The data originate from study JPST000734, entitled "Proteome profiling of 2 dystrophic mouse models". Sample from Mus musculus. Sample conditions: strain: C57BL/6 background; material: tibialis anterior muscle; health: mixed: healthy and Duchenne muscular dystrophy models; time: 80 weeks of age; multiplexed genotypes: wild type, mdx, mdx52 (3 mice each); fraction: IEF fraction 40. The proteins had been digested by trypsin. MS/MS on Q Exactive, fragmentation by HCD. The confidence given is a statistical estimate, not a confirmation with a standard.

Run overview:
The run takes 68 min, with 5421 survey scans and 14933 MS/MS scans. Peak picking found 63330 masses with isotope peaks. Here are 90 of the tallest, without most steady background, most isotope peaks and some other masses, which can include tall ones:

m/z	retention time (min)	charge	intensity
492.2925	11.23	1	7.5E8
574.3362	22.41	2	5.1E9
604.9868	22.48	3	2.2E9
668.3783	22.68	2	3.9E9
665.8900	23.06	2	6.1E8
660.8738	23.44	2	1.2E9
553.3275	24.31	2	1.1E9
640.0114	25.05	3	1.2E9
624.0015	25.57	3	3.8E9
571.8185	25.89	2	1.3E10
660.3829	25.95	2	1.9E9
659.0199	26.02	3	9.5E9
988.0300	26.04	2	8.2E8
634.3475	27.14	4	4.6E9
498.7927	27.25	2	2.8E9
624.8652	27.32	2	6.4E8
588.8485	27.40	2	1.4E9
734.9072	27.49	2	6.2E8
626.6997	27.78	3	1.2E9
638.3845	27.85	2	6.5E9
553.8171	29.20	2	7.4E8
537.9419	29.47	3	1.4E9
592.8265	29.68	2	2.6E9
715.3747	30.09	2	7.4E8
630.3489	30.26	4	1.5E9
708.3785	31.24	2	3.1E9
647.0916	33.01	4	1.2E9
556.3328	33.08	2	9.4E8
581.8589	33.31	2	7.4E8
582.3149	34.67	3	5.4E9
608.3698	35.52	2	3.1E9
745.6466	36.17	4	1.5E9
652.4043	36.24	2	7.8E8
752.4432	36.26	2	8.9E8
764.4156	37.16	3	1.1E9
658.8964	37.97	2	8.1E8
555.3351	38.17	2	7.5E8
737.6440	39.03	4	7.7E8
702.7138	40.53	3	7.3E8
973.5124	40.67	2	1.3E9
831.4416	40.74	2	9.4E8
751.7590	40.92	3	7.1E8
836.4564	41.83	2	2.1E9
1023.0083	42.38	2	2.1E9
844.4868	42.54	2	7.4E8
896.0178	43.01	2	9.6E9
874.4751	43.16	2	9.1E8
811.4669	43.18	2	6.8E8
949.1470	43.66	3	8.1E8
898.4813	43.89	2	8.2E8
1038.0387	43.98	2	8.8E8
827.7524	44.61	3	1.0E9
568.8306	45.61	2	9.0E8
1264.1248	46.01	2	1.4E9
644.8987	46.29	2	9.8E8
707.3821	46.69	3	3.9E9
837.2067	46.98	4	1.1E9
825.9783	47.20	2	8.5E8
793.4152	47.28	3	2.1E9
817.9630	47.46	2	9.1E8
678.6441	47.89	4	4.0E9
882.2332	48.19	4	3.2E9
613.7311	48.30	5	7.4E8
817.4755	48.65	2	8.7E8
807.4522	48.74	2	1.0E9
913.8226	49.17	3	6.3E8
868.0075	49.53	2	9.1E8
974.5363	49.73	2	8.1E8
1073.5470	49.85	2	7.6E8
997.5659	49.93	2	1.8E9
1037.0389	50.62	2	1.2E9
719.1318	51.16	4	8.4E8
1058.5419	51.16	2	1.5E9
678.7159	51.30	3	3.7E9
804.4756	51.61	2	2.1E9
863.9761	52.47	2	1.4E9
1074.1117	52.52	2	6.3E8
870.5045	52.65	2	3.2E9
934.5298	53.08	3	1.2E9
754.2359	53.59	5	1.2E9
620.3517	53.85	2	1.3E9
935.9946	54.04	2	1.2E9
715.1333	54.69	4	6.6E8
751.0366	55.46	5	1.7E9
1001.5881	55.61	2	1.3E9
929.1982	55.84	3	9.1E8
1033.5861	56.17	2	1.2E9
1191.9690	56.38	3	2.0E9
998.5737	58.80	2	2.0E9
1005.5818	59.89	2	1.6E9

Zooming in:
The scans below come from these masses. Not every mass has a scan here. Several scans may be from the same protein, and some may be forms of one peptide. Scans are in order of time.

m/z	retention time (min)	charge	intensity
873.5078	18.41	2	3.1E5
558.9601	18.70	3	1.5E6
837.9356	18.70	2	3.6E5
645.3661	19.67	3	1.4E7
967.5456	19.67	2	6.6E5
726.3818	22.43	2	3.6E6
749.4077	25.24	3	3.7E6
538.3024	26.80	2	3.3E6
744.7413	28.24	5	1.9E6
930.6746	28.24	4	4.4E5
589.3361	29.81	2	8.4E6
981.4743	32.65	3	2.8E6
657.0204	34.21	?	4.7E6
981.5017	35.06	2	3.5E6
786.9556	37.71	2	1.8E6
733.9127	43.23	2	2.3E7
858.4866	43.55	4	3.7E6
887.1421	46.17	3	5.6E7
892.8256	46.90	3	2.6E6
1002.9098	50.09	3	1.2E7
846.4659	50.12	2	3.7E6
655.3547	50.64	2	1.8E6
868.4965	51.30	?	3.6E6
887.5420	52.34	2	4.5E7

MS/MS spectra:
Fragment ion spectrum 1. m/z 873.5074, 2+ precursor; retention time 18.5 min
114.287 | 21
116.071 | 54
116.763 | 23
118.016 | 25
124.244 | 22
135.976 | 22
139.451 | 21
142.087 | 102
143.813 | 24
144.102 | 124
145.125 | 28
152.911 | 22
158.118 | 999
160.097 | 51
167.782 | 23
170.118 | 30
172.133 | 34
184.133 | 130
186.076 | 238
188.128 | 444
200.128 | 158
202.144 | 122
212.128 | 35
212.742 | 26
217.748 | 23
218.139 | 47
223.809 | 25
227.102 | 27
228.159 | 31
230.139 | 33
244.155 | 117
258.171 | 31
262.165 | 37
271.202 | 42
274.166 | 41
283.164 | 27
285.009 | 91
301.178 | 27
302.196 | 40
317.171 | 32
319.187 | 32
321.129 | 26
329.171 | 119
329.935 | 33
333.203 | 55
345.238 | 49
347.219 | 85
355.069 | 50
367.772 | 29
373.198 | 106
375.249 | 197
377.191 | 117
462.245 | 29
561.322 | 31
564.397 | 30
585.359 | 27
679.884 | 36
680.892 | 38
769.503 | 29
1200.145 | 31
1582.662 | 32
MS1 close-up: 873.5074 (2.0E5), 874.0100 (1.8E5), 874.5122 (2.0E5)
Match: unknown

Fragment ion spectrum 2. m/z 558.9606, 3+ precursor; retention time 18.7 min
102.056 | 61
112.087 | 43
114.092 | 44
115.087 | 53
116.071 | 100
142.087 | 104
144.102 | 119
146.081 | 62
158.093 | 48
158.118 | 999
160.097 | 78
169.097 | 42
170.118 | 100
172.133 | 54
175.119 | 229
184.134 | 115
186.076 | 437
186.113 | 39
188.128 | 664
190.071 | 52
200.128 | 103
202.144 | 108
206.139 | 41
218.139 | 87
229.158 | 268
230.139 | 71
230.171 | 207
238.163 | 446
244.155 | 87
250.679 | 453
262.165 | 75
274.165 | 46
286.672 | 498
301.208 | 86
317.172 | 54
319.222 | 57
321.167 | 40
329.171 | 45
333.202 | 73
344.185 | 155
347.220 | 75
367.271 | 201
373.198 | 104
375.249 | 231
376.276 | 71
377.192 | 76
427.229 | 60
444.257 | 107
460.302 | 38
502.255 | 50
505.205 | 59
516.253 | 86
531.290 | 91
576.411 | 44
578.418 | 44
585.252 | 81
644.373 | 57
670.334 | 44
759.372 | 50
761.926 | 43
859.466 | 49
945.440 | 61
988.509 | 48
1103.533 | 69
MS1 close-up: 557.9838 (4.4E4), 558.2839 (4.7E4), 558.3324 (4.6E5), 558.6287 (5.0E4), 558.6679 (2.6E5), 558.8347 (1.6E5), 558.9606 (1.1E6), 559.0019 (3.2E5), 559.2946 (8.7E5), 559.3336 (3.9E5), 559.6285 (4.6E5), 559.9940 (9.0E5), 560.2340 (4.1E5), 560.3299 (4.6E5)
Match: (+229.16)-ARN(+0.98)DESQLSPATR
Conf.: almost certain, 99%
Protein: Plectin (Plec, Q9QXS1)
Interpreted peaks:
imm. E: 102.056
imm. R-NH3: 112.087
y1-NH3: 158.093
y1: 175.119
b2++: 229.158
whole tag: 230.171
b3++: 286.672
b1: 301.208
b4++: 344.185
y4-NH3: 427.229
y4: 444.257
b7++: 516.253
y5: 531.290
y6: 644.373
b4-NH3: 670.334
y8: 859.466
y9: 988.509
y10: 1103.533

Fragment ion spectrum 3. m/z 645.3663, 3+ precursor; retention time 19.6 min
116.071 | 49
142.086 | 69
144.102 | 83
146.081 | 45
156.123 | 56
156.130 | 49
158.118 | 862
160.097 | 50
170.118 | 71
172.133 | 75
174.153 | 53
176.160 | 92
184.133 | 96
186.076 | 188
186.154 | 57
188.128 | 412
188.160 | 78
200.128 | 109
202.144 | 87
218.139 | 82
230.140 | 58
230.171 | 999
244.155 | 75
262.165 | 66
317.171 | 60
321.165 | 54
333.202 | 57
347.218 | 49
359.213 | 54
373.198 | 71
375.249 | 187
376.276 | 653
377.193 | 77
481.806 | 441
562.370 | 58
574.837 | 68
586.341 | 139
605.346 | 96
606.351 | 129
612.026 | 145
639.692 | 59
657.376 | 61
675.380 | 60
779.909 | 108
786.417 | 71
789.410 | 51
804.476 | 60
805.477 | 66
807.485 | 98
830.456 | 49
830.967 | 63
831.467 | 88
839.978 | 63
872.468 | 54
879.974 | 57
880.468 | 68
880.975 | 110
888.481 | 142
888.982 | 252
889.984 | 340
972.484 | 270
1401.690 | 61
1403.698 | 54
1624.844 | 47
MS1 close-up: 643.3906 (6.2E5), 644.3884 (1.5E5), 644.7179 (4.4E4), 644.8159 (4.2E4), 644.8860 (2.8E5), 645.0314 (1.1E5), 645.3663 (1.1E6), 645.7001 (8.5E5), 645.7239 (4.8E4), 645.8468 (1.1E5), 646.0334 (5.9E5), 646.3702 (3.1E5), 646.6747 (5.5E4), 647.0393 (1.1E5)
Match: (+229.16)-QK(+100.02)AEADK(+229.16)NDK(+229.16)
Conf.: highly likely, 90%
Protein: Heat shock protein HSP 90-beta (Hsp90ab1, P11499) (or a close relative)
Interpreted peaks:
whole tag: 230.171
y1: 376.276
y4++: 481.806
y6++: 574.837
b2: 586.341
y3: 605.346
p-NH3+++: 639.692
b3: 657.376
b9++: 779.909
b4: 786.417
b6: 972.484

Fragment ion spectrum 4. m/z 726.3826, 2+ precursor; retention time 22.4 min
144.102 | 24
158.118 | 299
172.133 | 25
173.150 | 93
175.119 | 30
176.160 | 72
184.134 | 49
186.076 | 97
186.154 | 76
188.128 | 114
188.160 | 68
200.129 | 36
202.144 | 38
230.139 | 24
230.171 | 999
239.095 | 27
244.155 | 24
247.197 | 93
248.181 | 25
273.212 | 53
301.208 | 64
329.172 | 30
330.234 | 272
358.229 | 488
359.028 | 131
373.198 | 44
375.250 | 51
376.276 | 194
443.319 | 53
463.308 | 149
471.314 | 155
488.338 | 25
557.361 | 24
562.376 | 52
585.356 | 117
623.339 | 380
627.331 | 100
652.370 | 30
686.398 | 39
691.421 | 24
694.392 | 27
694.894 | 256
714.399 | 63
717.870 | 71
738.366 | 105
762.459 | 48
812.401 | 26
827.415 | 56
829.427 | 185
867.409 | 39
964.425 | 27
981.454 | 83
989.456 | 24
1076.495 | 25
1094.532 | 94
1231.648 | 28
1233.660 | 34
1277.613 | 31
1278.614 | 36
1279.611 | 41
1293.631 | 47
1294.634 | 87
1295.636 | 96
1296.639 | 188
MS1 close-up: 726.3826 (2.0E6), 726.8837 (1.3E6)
Match: (+229.16)-QLNEDC(+57.02)SK(+229.16)
Conf.: almost certain, 99%
Protein: CCN family member 1 (Ccn1, P18406)
Interpreted peaks:
whole tag: 230.171
a1: 330.234
b1: 358.229
y1: 376.276
a2: 443.319
y2: 463.308
b2: 471.314
a3: 557.361
b3: 585.356
y3: 623.339
b4: 714.399
p-NH3++: 717.870
y4: 738.366
b5-NH3: 812.401
b5: 829.427
y5: 867.409
y6-NH3: 964.425
y6: 981.454
b6: 989.456
b7: 1076.495
y7: 1094.532

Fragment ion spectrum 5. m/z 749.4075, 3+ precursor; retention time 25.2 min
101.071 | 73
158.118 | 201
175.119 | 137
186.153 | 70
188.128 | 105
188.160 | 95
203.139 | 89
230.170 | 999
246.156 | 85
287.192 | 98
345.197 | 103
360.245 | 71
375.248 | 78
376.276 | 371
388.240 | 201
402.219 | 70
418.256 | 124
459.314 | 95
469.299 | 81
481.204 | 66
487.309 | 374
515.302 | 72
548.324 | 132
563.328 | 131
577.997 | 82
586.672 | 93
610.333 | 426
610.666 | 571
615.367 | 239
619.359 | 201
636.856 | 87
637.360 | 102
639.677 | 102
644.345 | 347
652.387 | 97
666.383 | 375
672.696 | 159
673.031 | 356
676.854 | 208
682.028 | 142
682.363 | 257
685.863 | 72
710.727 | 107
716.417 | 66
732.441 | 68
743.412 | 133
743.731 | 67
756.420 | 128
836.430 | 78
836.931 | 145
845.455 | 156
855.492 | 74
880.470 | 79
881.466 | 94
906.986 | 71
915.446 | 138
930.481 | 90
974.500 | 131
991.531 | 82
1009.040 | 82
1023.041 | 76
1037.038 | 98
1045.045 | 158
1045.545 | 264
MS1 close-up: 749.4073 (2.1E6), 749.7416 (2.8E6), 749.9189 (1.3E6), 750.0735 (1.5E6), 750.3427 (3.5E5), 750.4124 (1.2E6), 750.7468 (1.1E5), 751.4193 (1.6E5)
Match: (+229.16)-GTVQTEEK(+229.16)PREDSQLA
Conf.: almost certain, 99%
Protein: Microtubule-associated protein 4 (Map4, P27546)
Interpreted peaks:
imm. Q: 101.071
y2: 203.139
whole tag: 230.170
b1: 287.192
a2: 360.245
b2: 388.240
a3: 459.314
b3-H2O: 469.299
b3: 487.309
b4: 615.367
y9++: 636.856
y9++ M+1: 637.360
b8++: 666.383
b5: 716.417
p-NH3+++: 743.731
b6: 845.455
y8: 915.446
b7: 974.500

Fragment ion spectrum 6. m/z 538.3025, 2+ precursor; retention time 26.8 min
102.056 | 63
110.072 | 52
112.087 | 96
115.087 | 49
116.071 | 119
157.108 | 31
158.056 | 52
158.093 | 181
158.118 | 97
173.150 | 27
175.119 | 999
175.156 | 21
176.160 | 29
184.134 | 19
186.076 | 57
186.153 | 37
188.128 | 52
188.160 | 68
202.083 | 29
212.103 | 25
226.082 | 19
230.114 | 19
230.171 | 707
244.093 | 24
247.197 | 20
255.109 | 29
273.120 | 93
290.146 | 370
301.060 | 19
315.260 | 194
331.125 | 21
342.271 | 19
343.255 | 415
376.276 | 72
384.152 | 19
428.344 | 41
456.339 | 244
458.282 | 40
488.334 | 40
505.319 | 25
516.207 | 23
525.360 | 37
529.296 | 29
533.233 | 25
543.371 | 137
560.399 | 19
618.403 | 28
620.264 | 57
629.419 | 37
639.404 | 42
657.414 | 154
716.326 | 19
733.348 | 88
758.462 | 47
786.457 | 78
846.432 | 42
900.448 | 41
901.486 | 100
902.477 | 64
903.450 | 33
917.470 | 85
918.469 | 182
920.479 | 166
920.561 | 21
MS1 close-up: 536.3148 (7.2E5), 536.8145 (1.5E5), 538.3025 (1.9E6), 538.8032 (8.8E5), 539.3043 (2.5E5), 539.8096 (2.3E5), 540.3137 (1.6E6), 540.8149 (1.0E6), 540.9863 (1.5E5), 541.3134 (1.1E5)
Match: (+229.16)-LLSNEDR
Conf.: about even, 50%
Lower-ranked matches: (+229.16)-ILSNEDR [about even, 50%]
The sequence fits with Ile and with Leu.
Protein: Tyrosine-protein kinase BAZ1B (Baz1b, Q9Z277) (or a close relative)
Interpreted peaks for the first candidate:
imm. E: 102.056
imm. R-NH3: 112.087
y1-H2O: 157.108
y1-NH3: 158.093
y1: 175.119
SN internal: 202.083
NE-H2O internal: 226.082
whole tag: 230.171
NE internal: 244.093
y2-NH3: 273.120
y2: 290.146
a1: 315.260
SNE internal: 331.125
b1: 343.255
a2: 428.344
b2: 456.339
y4-NH3: 516.207
b3-H2O: 525.360
p-H2O++: 529.296
y4: 533.233
b3: 543.371
y5: 620.264
a4: 629.419
b4-H2O: 639.404
b4: 657.414
y6-NH3: 716.326
y6: 733.348
a5: 758.462
b5: 786.457
b6: 901.486

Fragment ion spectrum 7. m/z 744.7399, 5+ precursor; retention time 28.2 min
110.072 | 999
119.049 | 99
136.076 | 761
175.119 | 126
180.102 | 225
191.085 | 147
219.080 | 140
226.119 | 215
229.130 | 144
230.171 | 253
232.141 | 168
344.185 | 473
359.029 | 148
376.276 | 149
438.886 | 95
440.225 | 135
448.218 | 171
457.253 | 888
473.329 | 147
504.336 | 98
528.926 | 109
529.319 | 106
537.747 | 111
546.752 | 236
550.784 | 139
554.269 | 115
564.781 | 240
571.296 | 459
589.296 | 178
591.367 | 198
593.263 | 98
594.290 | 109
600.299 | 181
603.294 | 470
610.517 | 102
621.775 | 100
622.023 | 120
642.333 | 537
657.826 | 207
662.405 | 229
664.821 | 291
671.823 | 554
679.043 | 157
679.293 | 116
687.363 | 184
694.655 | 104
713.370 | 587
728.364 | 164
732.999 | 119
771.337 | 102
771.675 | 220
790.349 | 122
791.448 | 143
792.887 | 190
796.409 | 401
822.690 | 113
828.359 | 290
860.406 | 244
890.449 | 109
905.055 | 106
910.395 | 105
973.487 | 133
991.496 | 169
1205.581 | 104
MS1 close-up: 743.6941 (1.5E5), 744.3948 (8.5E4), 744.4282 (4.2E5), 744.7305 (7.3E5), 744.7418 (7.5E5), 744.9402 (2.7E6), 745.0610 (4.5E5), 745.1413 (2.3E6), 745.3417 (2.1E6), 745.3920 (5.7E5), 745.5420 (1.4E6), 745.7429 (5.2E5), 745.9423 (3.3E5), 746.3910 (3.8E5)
Match: (+229.16)-REGDGTC(+57.02)SLHIESTHGDDDGNYTIM(+15.99)AANPQGR
Conf.: almost certain, 99%
Protein: Myopalladin (Mypn, Q5DTJ9)
Interpreted peaks:
imm. H: 110.072
imm. Y: 136.076
y1: 175.119
M(+15.99)A-CO internal: 191.085
M(+15.99)A internal: 219.080
PQ internal: 226.119
y4++: 229.130
whole tag: 230.171
y2: 232.141
b4++: 344.185
y4-NH3: 440.225
b10+++: 448.218
y4: 457.253
b12+++: 528.926
b8-H2O++: 537.747
b8++: 546.752
y5-NH3: 554.269
y5: 571.296
b9-H2O++: 594.290
b9++: 603.294
y6: 642.333
b10++: 671.823
b4: 687.363
b17+++: 694.655
y7: 713.370
b11++: 728.364
b18+++: 732.999
b19+++: 771.337
b19+++ M+1: 771.675
b20+++: 790.349
b12++: 792.887
y8-CH4SO: 796.409
b21+++: 828.359
y8: 860.406
y9: 973.487
b9: 1205.581

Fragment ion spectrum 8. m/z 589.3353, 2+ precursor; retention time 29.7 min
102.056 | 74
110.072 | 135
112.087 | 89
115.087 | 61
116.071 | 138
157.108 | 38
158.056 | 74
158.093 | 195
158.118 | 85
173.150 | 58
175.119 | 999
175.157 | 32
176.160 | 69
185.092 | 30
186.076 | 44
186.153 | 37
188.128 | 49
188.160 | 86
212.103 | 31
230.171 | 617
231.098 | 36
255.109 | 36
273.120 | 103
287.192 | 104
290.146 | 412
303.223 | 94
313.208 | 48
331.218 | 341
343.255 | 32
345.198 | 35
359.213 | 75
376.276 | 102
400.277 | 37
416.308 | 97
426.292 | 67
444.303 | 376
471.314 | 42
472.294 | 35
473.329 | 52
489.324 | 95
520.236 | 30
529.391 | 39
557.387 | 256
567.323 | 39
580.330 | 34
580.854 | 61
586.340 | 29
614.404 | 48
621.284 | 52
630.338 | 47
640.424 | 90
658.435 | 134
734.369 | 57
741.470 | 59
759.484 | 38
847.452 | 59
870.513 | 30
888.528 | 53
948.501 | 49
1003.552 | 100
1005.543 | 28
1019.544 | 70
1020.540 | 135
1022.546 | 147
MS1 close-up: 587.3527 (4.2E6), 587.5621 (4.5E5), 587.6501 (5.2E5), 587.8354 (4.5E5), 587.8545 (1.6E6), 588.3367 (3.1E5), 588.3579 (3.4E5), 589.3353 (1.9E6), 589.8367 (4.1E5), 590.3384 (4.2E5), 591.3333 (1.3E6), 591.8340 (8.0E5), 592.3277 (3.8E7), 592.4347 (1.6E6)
Match: (+229.16)-TILTTEDR
Conf.: almost certain, 99%
Protein: Flavin-containing monooxygenase 5 (Fmo5, P97872)
Interpreted peaks:
imm. E: 102.056
imm. R-NH3: 112.087
y1-H2O: 157.108
y1-NH3: 158.093
y1: 175.119
whole tag: 230.171
TE internal: 231.098
y2-NH3: 273.120
y2: 290.146
a1: 303.223
b1: 331.218
a2: 416.308
b2-H2O: 426.292
b2: 444.303
y4: 520.236
a3: 529.391
b3: 557.387
p-H2O++: 580.330
y5: 621.284
b4-H2O: 640.424
b4: 658.435
y6: 734.369
b5-H2O: 741.470
b5: 759.484
y7: 847.452
b6-H2O: 870.513
b6: 888.528
b7: 1003.552

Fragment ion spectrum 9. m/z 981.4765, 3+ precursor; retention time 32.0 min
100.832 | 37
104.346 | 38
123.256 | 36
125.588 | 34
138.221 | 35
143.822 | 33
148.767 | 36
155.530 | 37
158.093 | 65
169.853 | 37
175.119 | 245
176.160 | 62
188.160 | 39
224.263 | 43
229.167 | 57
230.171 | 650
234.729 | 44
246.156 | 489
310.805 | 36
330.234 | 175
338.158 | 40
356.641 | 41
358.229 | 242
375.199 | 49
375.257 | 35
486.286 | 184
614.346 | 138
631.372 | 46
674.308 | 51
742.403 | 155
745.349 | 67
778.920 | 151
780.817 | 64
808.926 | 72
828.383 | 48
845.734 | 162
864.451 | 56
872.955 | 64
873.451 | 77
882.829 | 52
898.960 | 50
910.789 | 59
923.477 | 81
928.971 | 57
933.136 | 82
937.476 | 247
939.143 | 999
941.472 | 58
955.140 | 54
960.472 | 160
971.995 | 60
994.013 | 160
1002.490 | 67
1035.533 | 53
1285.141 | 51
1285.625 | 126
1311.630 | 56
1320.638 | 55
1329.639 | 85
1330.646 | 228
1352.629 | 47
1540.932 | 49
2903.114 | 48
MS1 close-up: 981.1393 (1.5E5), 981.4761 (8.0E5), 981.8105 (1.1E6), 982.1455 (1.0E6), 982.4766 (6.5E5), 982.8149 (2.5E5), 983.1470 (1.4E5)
Match: (+229.16)-QQQQMEQEK(+229.16)QELM(+15.99)ASM(+15.99)EEAR
Conf.: almost certain, 99%
Protein: Plectin (Plec, Q9QXS1)
Interpreted peaks:
y1-NH3: 158.093
y1: 175.119
whole tag: 230.171
y2: 246.156
a1: 330.234
b1: 358.229
y3: 375.199
b2: 486.286
b3: 614.346
y6-CH4SO: 674.308
b4: 742.403
y7-CH4SO: 745.349
b9++: 808.926
b10-NH3++: 864.451
b10++: 872.955
b5: 873.451
b11-NH3++: 928.971
b11++: 937.476
b12++: 994.013
b6: 1002.490

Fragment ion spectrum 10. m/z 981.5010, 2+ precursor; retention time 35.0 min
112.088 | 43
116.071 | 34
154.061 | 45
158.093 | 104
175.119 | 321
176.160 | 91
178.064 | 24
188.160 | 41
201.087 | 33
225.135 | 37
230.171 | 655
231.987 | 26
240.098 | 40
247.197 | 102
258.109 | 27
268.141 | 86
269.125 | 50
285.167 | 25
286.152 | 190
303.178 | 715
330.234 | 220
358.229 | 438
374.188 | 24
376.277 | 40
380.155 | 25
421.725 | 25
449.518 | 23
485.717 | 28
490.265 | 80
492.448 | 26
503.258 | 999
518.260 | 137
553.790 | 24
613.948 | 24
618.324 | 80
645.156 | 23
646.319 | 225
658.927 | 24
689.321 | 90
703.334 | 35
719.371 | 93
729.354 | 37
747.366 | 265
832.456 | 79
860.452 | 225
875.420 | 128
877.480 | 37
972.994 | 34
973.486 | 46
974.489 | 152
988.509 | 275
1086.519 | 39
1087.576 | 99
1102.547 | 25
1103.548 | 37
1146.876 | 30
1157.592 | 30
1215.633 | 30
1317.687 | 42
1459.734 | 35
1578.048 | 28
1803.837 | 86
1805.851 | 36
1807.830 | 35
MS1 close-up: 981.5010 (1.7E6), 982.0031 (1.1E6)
Match: (+229.16)-QC(+57.02)QTLQVSVADAEQR
Conf.: almost certain, 99%
Interpreted peaks:
imm. R-NH3: 112.088
y1-NH3: 158.093
y1: 175.119
AE internal: 201.087
whole tag: 230.171
EQ-H2O internal: 240.098
EQ internal: 258.109
y2-H2O: 285.167
y2-NH3: 286.152
y2: 303.178
a1: 330.234
b1: 358.229
a2: 490.265
y4: 503.258
b2: 518.260
a3: 618.324
b3: 646.319
y6: 689.321
a4: 719.371
b4-H2O: 729.354
b4: 747.366
a5: 832.456
b5: 860.452
y8: 875.420
p-NH3++: 972.994
y9: 974.489
b6: 988.509
b7: 1087.576
y10: 1102.547
b8-NH3: 1157.592
y11: 1215.633
b11: 1459.734

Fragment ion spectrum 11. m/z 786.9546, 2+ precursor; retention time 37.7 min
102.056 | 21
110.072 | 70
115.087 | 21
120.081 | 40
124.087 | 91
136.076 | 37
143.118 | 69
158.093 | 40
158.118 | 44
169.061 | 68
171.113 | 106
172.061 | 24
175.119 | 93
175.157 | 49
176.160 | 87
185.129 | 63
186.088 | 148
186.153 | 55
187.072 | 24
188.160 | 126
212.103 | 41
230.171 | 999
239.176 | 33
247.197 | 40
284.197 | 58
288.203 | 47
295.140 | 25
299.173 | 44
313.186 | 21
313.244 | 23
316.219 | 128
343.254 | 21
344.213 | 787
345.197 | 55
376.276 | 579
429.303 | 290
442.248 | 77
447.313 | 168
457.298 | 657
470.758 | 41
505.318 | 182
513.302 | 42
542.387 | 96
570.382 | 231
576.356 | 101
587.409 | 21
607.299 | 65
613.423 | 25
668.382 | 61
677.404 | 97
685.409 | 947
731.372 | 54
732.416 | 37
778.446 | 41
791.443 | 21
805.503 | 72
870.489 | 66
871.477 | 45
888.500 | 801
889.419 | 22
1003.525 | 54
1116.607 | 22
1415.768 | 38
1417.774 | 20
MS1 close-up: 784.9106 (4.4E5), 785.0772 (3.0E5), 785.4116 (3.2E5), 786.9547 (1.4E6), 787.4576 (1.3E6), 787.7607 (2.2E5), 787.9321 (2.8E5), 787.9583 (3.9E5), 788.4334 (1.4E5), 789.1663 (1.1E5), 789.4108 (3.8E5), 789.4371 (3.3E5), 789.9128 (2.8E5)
Match: (+229.16)-NLIDPNTAEK(+229.16)
Conf.: almost certain, 99%
Protein: Microtubule-actin cross-linking factor 1, isoforms 1/2/3/4 (Macf1, Q9QXZ0)
Interpreted peaks:
imm. E: 102.056
PN internal: 212.103
whole tag: 230.171
a1: 316.219
b1: 344.213
y1: 376.276
a2: 429.303
b2: 457.298
y2: 505.318
a3: 542.387
b3: 570.382
y3: 576.356
b4-NH3: 668.382
y4: 677.404
b4: 685.409
p-NH3++: 778.446
y5: 791.443
y6-H2O: 870.489
y6-NH3: 871.477
y6: 888.500
y7: 1003.525
y8: 1116.607

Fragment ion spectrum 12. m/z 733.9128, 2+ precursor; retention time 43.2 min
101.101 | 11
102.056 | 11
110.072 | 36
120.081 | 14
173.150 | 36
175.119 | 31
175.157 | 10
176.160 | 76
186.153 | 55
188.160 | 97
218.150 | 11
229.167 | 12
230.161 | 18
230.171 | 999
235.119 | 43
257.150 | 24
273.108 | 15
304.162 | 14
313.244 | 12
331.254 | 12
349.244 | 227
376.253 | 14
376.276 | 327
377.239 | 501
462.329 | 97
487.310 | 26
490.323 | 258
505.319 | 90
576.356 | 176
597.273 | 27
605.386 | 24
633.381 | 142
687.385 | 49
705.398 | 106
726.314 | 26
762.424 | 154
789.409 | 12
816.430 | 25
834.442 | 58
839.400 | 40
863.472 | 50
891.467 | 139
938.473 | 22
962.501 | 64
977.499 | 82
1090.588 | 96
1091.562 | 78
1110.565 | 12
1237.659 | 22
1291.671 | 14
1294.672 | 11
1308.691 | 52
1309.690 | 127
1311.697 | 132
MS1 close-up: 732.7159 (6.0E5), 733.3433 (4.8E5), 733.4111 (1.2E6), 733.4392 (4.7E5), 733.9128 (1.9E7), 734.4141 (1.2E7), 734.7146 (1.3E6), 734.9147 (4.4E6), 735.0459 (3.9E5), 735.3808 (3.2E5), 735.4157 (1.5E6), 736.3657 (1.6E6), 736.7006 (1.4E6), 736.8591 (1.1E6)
Match: (+229.16)-FLE(+14.02)EEAEK(+229.16)
Conf.: highly likely, 90%
Protein: Plectin (Plec, Q9QXS1)
Interpreted peaks:
imm. E: 102.056
imm. F: 120.081
whole tag: 230.171
LE(+14.02) internal: 257.150
E(+14.02)E internal: 273.108
a1: 349.244
y1: 376.276
b1: 377.239
a2: 462.329
y2-H2O: 487.310
b2: 490.323
y2: 505.319
y3: 576.356
a3: 605.386
b3: 633.381
y4-H2O: 687.385
y4: 705.398
b4: 762.424
y5-H2O: 816.430
y5: 834.442
a5: 863.472
b5: 891.467
b6: 962.501
y6: 977.499
y7: 1090.588

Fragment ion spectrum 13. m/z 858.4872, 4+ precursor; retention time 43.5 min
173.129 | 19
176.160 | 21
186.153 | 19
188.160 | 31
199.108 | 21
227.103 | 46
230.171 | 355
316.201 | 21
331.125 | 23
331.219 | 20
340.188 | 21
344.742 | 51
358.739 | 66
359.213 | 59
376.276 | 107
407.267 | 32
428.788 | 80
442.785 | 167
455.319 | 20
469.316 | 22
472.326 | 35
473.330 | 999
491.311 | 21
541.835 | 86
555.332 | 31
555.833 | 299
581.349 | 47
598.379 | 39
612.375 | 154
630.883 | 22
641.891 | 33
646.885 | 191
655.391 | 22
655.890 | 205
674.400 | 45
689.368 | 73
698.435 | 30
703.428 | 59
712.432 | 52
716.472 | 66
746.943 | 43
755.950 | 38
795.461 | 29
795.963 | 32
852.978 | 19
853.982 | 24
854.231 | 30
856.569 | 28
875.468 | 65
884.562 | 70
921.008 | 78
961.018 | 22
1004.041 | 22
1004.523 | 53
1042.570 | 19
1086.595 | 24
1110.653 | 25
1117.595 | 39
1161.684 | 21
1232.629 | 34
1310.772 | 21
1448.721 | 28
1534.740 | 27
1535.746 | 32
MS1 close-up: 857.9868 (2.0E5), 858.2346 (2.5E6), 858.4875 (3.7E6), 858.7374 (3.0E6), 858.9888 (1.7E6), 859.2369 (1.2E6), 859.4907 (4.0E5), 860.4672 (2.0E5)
Match: (+229.16)-EK(+229.16)PAPELSLSSQDLESVSK(+229.16)EDPK(+229.16) selected as M+1
Conf.: almost certain, 99%
Protein: DNA fragmentation factor subunit alpha (Dffa, O54786)
Interpreted peaks:
PE-CO internal: 199.108
PE internal: 227.103
whole tag: 230.171
SQD internal: 331.125
a1: 331.219
PEL internal: 340.188
b2++: 358.739
b1: 359.213
y1: 376.276
b3++: 407.267
b4++: 442.785
y2-H2O: 455.319
y2: 473.330
b5++: 491.311
b6++: 555.833
y6++: 581.349
b7++: 612.375
y7++: 630.883
b8-H2O++: 646.885
b8++: 655.890
y8++: 674.400
SK(+229.16)ED internal: 689.368
b9-H2O++: 703.428
b9++: 712.432
b2: 716.472
b10-H2O++: 746.943
b10++: 755.950
y10++: 795.461
y10++ M+1: 795.963
y11++: 852.978
p-NH3++++: 853.982
p-NH3++++ M+1: 854.231
a4: 856.569
b4: 884.562
b13++: 921.008
y14++: 1004.041
b6: 1110.653
y6: 1161.684
b8: 1310.772

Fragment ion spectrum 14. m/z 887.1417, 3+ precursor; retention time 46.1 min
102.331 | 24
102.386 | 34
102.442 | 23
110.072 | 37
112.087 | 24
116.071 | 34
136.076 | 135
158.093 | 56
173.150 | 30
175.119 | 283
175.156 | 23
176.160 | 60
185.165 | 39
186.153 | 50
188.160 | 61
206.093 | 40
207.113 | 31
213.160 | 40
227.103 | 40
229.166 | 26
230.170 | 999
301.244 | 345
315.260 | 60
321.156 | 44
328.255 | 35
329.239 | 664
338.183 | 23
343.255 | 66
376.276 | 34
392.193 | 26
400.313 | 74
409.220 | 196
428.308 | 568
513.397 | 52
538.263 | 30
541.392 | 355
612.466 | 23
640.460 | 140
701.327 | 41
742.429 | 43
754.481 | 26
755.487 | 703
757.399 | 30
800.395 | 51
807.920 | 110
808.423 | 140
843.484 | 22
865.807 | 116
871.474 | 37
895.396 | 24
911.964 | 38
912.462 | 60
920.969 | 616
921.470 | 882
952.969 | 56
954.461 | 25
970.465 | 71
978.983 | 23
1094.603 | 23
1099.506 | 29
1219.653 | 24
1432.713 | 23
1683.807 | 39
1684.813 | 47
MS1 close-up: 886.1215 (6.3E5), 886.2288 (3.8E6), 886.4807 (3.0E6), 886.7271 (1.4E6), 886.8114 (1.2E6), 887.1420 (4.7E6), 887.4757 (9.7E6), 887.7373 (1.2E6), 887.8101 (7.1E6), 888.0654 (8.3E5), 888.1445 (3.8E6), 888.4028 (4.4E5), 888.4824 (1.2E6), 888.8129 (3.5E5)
Match: (+229.16)-VVIVDPETGK(+229.16)EM(+15.99)SVYEAYR
Conf.: almost certain, 99%
Protein: Plectin (Plec, Q9QXS1)
Interpreted peaks:
imm. R-NH3: 112.087
imm. Y: 136.076
y1-NH3: 158.093
y1: 175.119
VI-CO internal: 185.165
VI internal: 213.160
PE internal: 227.103
whole tag: 230.170
a1: 301.244
y2-NH3: 321.156
b1: 329.239
y2: 338.183
y3-NH3: 392.193
a2: 400.313
y3: 409.220
b2: 428.308
a3: 513.397
y4: 538.263
b3: 541.392
a4: 612.466
b4: 640.460
y5: 701.327
PETGK(+229.16) internal: 742.429
b5: 755.487
y6: 800.395
p-CH4SO+++: 865.807
PETGK(+229.16)E internal: 871.474
y14-CH4SO++: 920.969
y14-CH4SO++ M+1: 921.470
y14++: 952.969
y8-CH4SO: 970.465
y9-CH4SO: 1099.506

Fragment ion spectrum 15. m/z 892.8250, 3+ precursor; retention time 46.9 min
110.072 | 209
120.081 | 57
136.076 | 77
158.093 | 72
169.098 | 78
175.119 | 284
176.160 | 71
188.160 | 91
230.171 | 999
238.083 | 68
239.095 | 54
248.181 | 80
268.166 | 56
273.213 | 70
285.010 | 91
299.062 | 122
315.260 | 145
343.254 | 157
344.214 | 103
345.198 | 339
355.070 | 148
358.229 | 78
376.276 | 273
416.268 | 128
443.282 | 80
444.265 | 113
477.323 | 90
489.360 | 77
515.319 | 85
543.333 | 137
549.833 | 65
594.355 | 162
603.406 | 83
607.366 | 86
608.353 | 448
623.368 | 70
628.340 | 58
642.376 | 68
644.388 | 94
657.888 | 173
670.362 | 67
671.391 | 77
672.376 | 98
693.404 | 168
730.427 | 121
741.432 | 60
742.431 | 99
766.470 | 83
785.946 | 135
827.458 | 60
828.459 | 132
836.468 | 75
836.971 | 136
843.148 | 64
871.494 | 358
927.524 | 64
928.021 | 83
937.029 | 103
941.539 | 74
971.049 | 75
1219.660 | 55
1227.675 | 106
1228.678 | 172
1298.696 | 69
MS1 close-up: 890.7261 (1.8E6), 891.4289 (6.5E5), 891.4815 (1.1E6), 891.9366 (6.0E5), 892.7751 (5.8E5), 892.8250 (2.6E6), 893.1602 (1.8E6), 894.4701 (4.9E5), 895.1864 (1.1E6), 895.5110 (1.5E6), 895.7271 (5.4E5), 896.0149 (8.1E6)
Match: (+229.16)-DVVEK(+229.16)GEVAGQTLSLM(+15.99)EQLR
Conf.: almost certain, 99%
Protein: Glutamine--tRNA ligase (Qars1, Q8BML9)
Interpreted peaks:
y1-NH3: 158.093
y1: 175.119
whole tag: 230.171
b1: 345.198
b2: 444.265
b5++: 515.319
b3: 543.333
b7++: 608.353
y5-CH4SO: 628.340
b8++: 657.888
b4: 672.376
b9++: 693.404
b11++: 785.946
b12-H2O++: 827.458
y7-CH4SO: 828.459
b12++: 836.468
b12++ M+1: 836.971
p-CH4SO+++: 871.494
b14-H2O++: 927.524
b14-NH3++: 928.021
y8-CH4SO: 941.539
y11-CH4SO: 1227.675

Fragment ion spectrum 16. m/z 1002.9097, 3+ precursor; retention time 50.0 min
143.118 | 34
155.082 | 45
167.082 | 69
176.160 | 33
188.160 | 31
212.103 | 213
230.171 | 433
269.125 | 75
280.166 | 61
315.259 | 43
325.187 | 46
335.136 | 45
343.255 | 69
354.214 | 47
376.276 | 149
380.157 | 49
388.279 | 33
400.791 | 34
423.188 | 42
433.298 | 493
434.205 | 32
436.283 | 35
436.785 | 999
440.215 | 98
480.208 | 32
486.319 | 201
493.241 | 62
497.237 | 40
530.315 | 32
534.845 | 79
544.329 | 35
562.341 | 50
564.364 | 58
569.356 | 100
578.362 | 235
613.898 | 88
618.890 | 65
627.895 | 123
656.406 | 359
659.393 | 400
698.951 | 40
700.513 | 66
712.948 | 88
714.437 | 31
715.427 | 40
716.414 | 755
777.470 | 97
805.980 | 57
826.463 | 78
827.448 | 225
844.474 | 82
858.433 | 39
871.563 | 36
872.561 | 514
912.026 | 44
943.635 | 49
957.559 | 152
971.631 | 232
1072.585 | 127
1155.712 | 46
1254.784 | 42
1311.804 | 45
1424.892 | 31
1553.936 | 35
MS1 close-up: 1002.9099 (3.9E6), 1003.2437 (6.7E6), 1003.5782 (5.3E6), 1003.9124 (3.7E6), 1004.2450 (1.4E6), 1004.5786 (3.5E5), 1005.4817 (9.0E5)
Match: (+229.16)-IK(+229.16)GDVPSVGLEGPNIDLQGPEGK(+229.16)
Conf.: almost certain, 99%
Protein: AHNAK nucleoprotein (Ahnak, E9Q616)
Interpreted peaks:
GP internal: 155.082
PN internal: 212.103
whole tag: 230.171
GPN internal: 269.125
a1: 315.259
PNI internal: 325.187
b1: 343.255
y1: 376.276
y2: 433.298
b4++: 436.785
PNID internal: 440.215
b5++: 486.319
K(+229.16)GD internal: 530.315
b6++: 534.845
y3-H2O: 544.329
y3: 562.341
b7-H2O++: 569.356
b7++: 578.362
b8-H2O++: 618.890
b8++: 627.895
b9++: 656.406
y4: 659.393
b2: 700.513
b10++: 712.948
y5: 716.414
b11++: 777.470
b12++: 805.980
y6-H2O: 826.463
y6-NH3: 827.448
y6: 844.474
b4: 872.561
a5: 943.635
y7: 957.559
b5: 971.631
y8: 1072.585
b7: 1155.712
b8: 1254.784
b9: 1311.804
b10: 1424.892
b11: 1553.936

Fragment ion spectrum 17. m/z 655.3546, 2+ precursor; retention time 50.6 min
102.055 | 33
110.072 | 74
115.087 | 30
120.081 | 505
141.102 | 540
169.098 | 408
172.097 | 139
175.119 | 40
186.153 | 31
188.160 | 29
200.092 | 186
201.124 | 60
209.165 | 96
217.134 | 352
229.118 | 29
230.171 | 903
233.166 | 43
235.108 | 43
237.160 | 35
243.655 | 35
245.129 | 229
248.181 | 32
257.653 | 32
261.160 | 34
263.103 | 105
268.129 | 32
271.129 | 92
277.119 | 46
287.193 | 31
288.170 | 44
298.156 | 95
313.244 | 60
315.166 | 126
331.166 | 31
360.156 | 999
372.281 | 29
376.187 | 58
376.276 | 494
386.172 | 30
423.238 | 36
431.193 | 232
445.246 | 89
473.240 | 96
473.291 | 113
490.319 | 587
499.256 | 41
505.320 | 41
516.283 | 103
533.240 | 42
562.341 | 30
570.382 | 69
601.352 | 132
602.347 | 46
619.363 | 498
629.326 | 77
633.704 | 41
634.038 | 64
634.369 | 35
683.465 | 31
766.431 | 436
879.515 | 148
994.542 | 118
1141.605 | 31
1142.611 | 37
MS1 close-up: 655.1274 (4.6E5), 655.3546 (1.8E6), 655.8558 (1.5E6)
Match: APFDLFENK(+229.16)
Conf.: almost certain, 99%
Protein: Heat shock protein HSP 90-beta (Hsp90ab1, P11499)
Interpreted peaks:
imm. E: 102.055
imm. F: 120.081
a2: 141.102
b2: 169.098
DL-CO internal: 201.124
PF-CO internal: 217.134
DL internal: 229.118
whole tag: 230.171
LF-CO internal: 233.166
FD-CO internal: 235.108
PF internal: 245.129
LF internal: 261.160
FD internal: 263.103
FE internal: 277.119
a3: 288.170
b3-H2O: 298.156
PFD internal: 360.156
FDL internal: 376.187
y1: 376.276
b4: 431.193
PFDL internal: 473.240
y2-NH3: 473.291
y2: 490.319
y3-H2O: 601.352
y3: 619.363
y4: 766.431
y5: 879.515
y6: 994.542
y7: 1141.605
y7 M+1: 1142.611

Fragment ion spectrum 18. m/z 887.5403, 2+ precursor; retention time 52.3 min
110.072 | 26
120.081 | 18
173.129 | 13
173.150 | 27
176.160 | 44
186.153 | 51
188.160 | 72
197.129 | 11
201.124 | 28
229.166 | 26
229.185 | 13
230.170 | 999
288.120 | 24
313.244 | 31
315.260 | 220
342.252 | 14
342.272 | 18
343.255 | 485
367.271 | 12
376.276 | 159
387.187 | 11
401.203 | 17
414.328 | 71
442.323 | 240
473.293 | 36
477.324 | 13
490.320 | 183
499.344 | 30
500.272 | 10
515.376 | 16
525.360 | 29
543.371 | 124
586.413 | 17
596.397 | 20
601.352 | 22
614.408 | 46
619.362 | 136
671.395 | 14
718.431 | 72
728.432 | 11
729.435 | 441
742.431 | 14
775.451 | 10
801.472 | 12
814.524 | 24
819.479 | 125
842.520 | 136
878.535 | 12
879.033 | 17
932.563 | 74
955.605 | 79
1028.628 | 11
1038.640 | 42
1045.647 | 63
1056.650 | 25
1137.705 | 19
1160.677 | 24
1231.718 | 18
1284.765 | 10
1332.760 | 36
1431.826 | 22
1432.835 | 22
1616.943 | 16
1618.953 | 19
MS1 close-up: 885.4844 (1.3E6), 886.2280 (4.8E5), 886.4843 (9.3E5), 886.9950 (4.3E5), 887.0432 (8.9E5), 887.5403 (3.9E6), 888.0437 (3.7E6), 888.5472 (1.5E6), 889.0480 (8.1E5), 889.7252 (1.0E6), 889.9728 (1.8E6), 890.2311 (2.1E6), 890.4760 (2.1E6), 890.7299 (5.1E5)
Match: (+229.16)-LVTADIITVENK(+229.16)
Conf.: almost certain, 99%
Protein: Arsenite methyltransferase (As3mt, Q91WU5)
Interpreted peaks:
VT-CO internal: 173.129
VT internal: 201.124
whole tag: 230.170
TAD internal: 288.120
a1: 315.260
b1: 343.255
y1: 376.276
VTAD internal: 387.187
TADI internal: 401.203
a2: 414.328
b2: 442.323
y2-NH3: 473.293
y2: 490.320
a3: 515.376
b3-H2O: 525.360
b3: 543.371
a4: 586.413
b4-H2O: 596.397
y3-H2O: 601.352
b4: 614.408
y3: 619.362
y4: 718.431
b5: 729.435
y5-H2O: 801.472
a6: 814.524
y5: 819.479
b6: 842.520
p-H2O++: 878.535
p-NH3++: 879.033
y6: 932.563
b7: 955.605
y7-NH3: 1028.628
b8-H2O: 1038.640
y7: 1045.647
b8: 1056.650
b9-H2O: 1137.705
y8: 1160.677
y9: 1231.718
b10: 1284.765
y10: 1332.760
y11: 1431.826
y11 M+1: 1432.835

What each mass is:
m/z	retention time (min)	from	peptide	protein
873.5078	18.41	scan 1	no label	-
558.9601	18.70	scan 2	(+229.16)-ARN(+0.98)DESQLSPATR	Plec
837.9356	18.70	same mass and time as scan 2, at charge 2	(+229.16)-ARN(+0.98)DESQLSPATR	Plec
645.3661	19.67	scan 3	(+229.16)-QK(+100.02)AEADK(+229.16)NDK(+229.16)	Hsp90ab1 (or a close relative)
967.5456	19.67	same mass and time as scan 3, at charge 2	(+229.16)-QK(+100.02)AEADK(+229.16)NDK(+229.16)	Hsp90ab1 (or a close relative)
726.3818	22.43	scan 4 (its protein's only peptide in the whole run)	(+229.16)-QLNEDC(+57.02)SK(+229.16)	Ccn1 (rests on one peptide)
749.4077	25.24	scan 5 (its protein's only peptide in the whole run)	(+229.16)-GTVQTEEK(+229.16)PREDSQLA	Map4 (rests on one peptide)
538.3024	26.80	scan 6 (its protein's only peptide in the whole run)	(+229.16)-LLSNEDR (I or L uncertain)	Baz1b (or a close relative) (rests on one peptide)
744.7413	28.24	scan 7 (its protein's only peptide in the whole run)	(+229.16)-REGDGTC(+57.02)SLHIESTHGDDDGNYTIM(+15.99)AANPQGR	Mypn (rests on one peptide)
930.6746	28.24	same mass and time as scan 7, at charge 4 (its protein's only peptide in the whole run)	(+229.16)-REGDGTC(+57.02)SLHIESTHGDDDGNYTIM(+15.99)AANPQGR	Mypn (rests on one peptide)
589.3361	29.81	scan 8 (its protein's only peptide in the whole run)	(+229.16)-TILTTEDR	Fmo5 (rests on one peptide)
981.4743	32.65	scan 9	(+229.16)-QQQQMEQEK(+229.16)QELM(+15.99)ASM(+15.99)EEAR	Plec
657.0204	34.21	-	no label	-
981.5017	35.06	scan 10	(+229.16)-QC(+57.02)QTLQVSVADAEQR	-
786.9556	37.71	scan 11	(+229.16)-NLIDPNTAEK(+229.16)	Macf1
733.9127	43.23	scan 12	(+229.16)-FLE(+14.02)EEAEK(+229.16)	Plec
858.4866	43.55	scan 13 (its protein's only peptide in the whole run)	(+229.16)-EK(+229.16)PAPELSLSSQDLESVSK(+229.16)EDPK(+229.16) selected as M+1	Dffa (rests on one peptide)
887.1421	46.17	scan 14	(+229.16)-VVIVDPETGK(+229.16)EM(+15.99)SVYEAYR	Plec
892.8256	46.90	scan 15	(+229.16)-DVVEK(+229.16)GEVAGQTLSLM(+15.99)EQLR	Qars1
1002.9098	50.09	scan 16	(+229.16)-IK(+229.16)GDVPSVGLEGPNIDLQGPEGK(+229.16)	Ahnak
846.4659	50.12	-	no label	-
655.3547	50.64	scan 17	APFDLFENK(+229.16)	Hsp90ab1
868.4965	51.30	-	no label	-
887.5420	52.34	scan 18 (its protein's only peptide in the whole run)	(+229.16)-LVTADIITVENK(+229.16)	As3mt (rests on one peptide)

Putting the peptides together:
- Scans 2, 9, 12 and 14: 4 peptides of Plectin (Plec, Q9QXS1). These scans cover residues 720-732, 2410-2417, 2682-2701 and 4285-4303 of its 4691 residues.
- Scans 3 and 17: 2 peptides of Heat shock protein HSP 90-beta (Hsp90ab1, P11499). These scans cover residues 339-347 and 640-649 of its 724 residues. 1 of the peptides could also come from a close relative.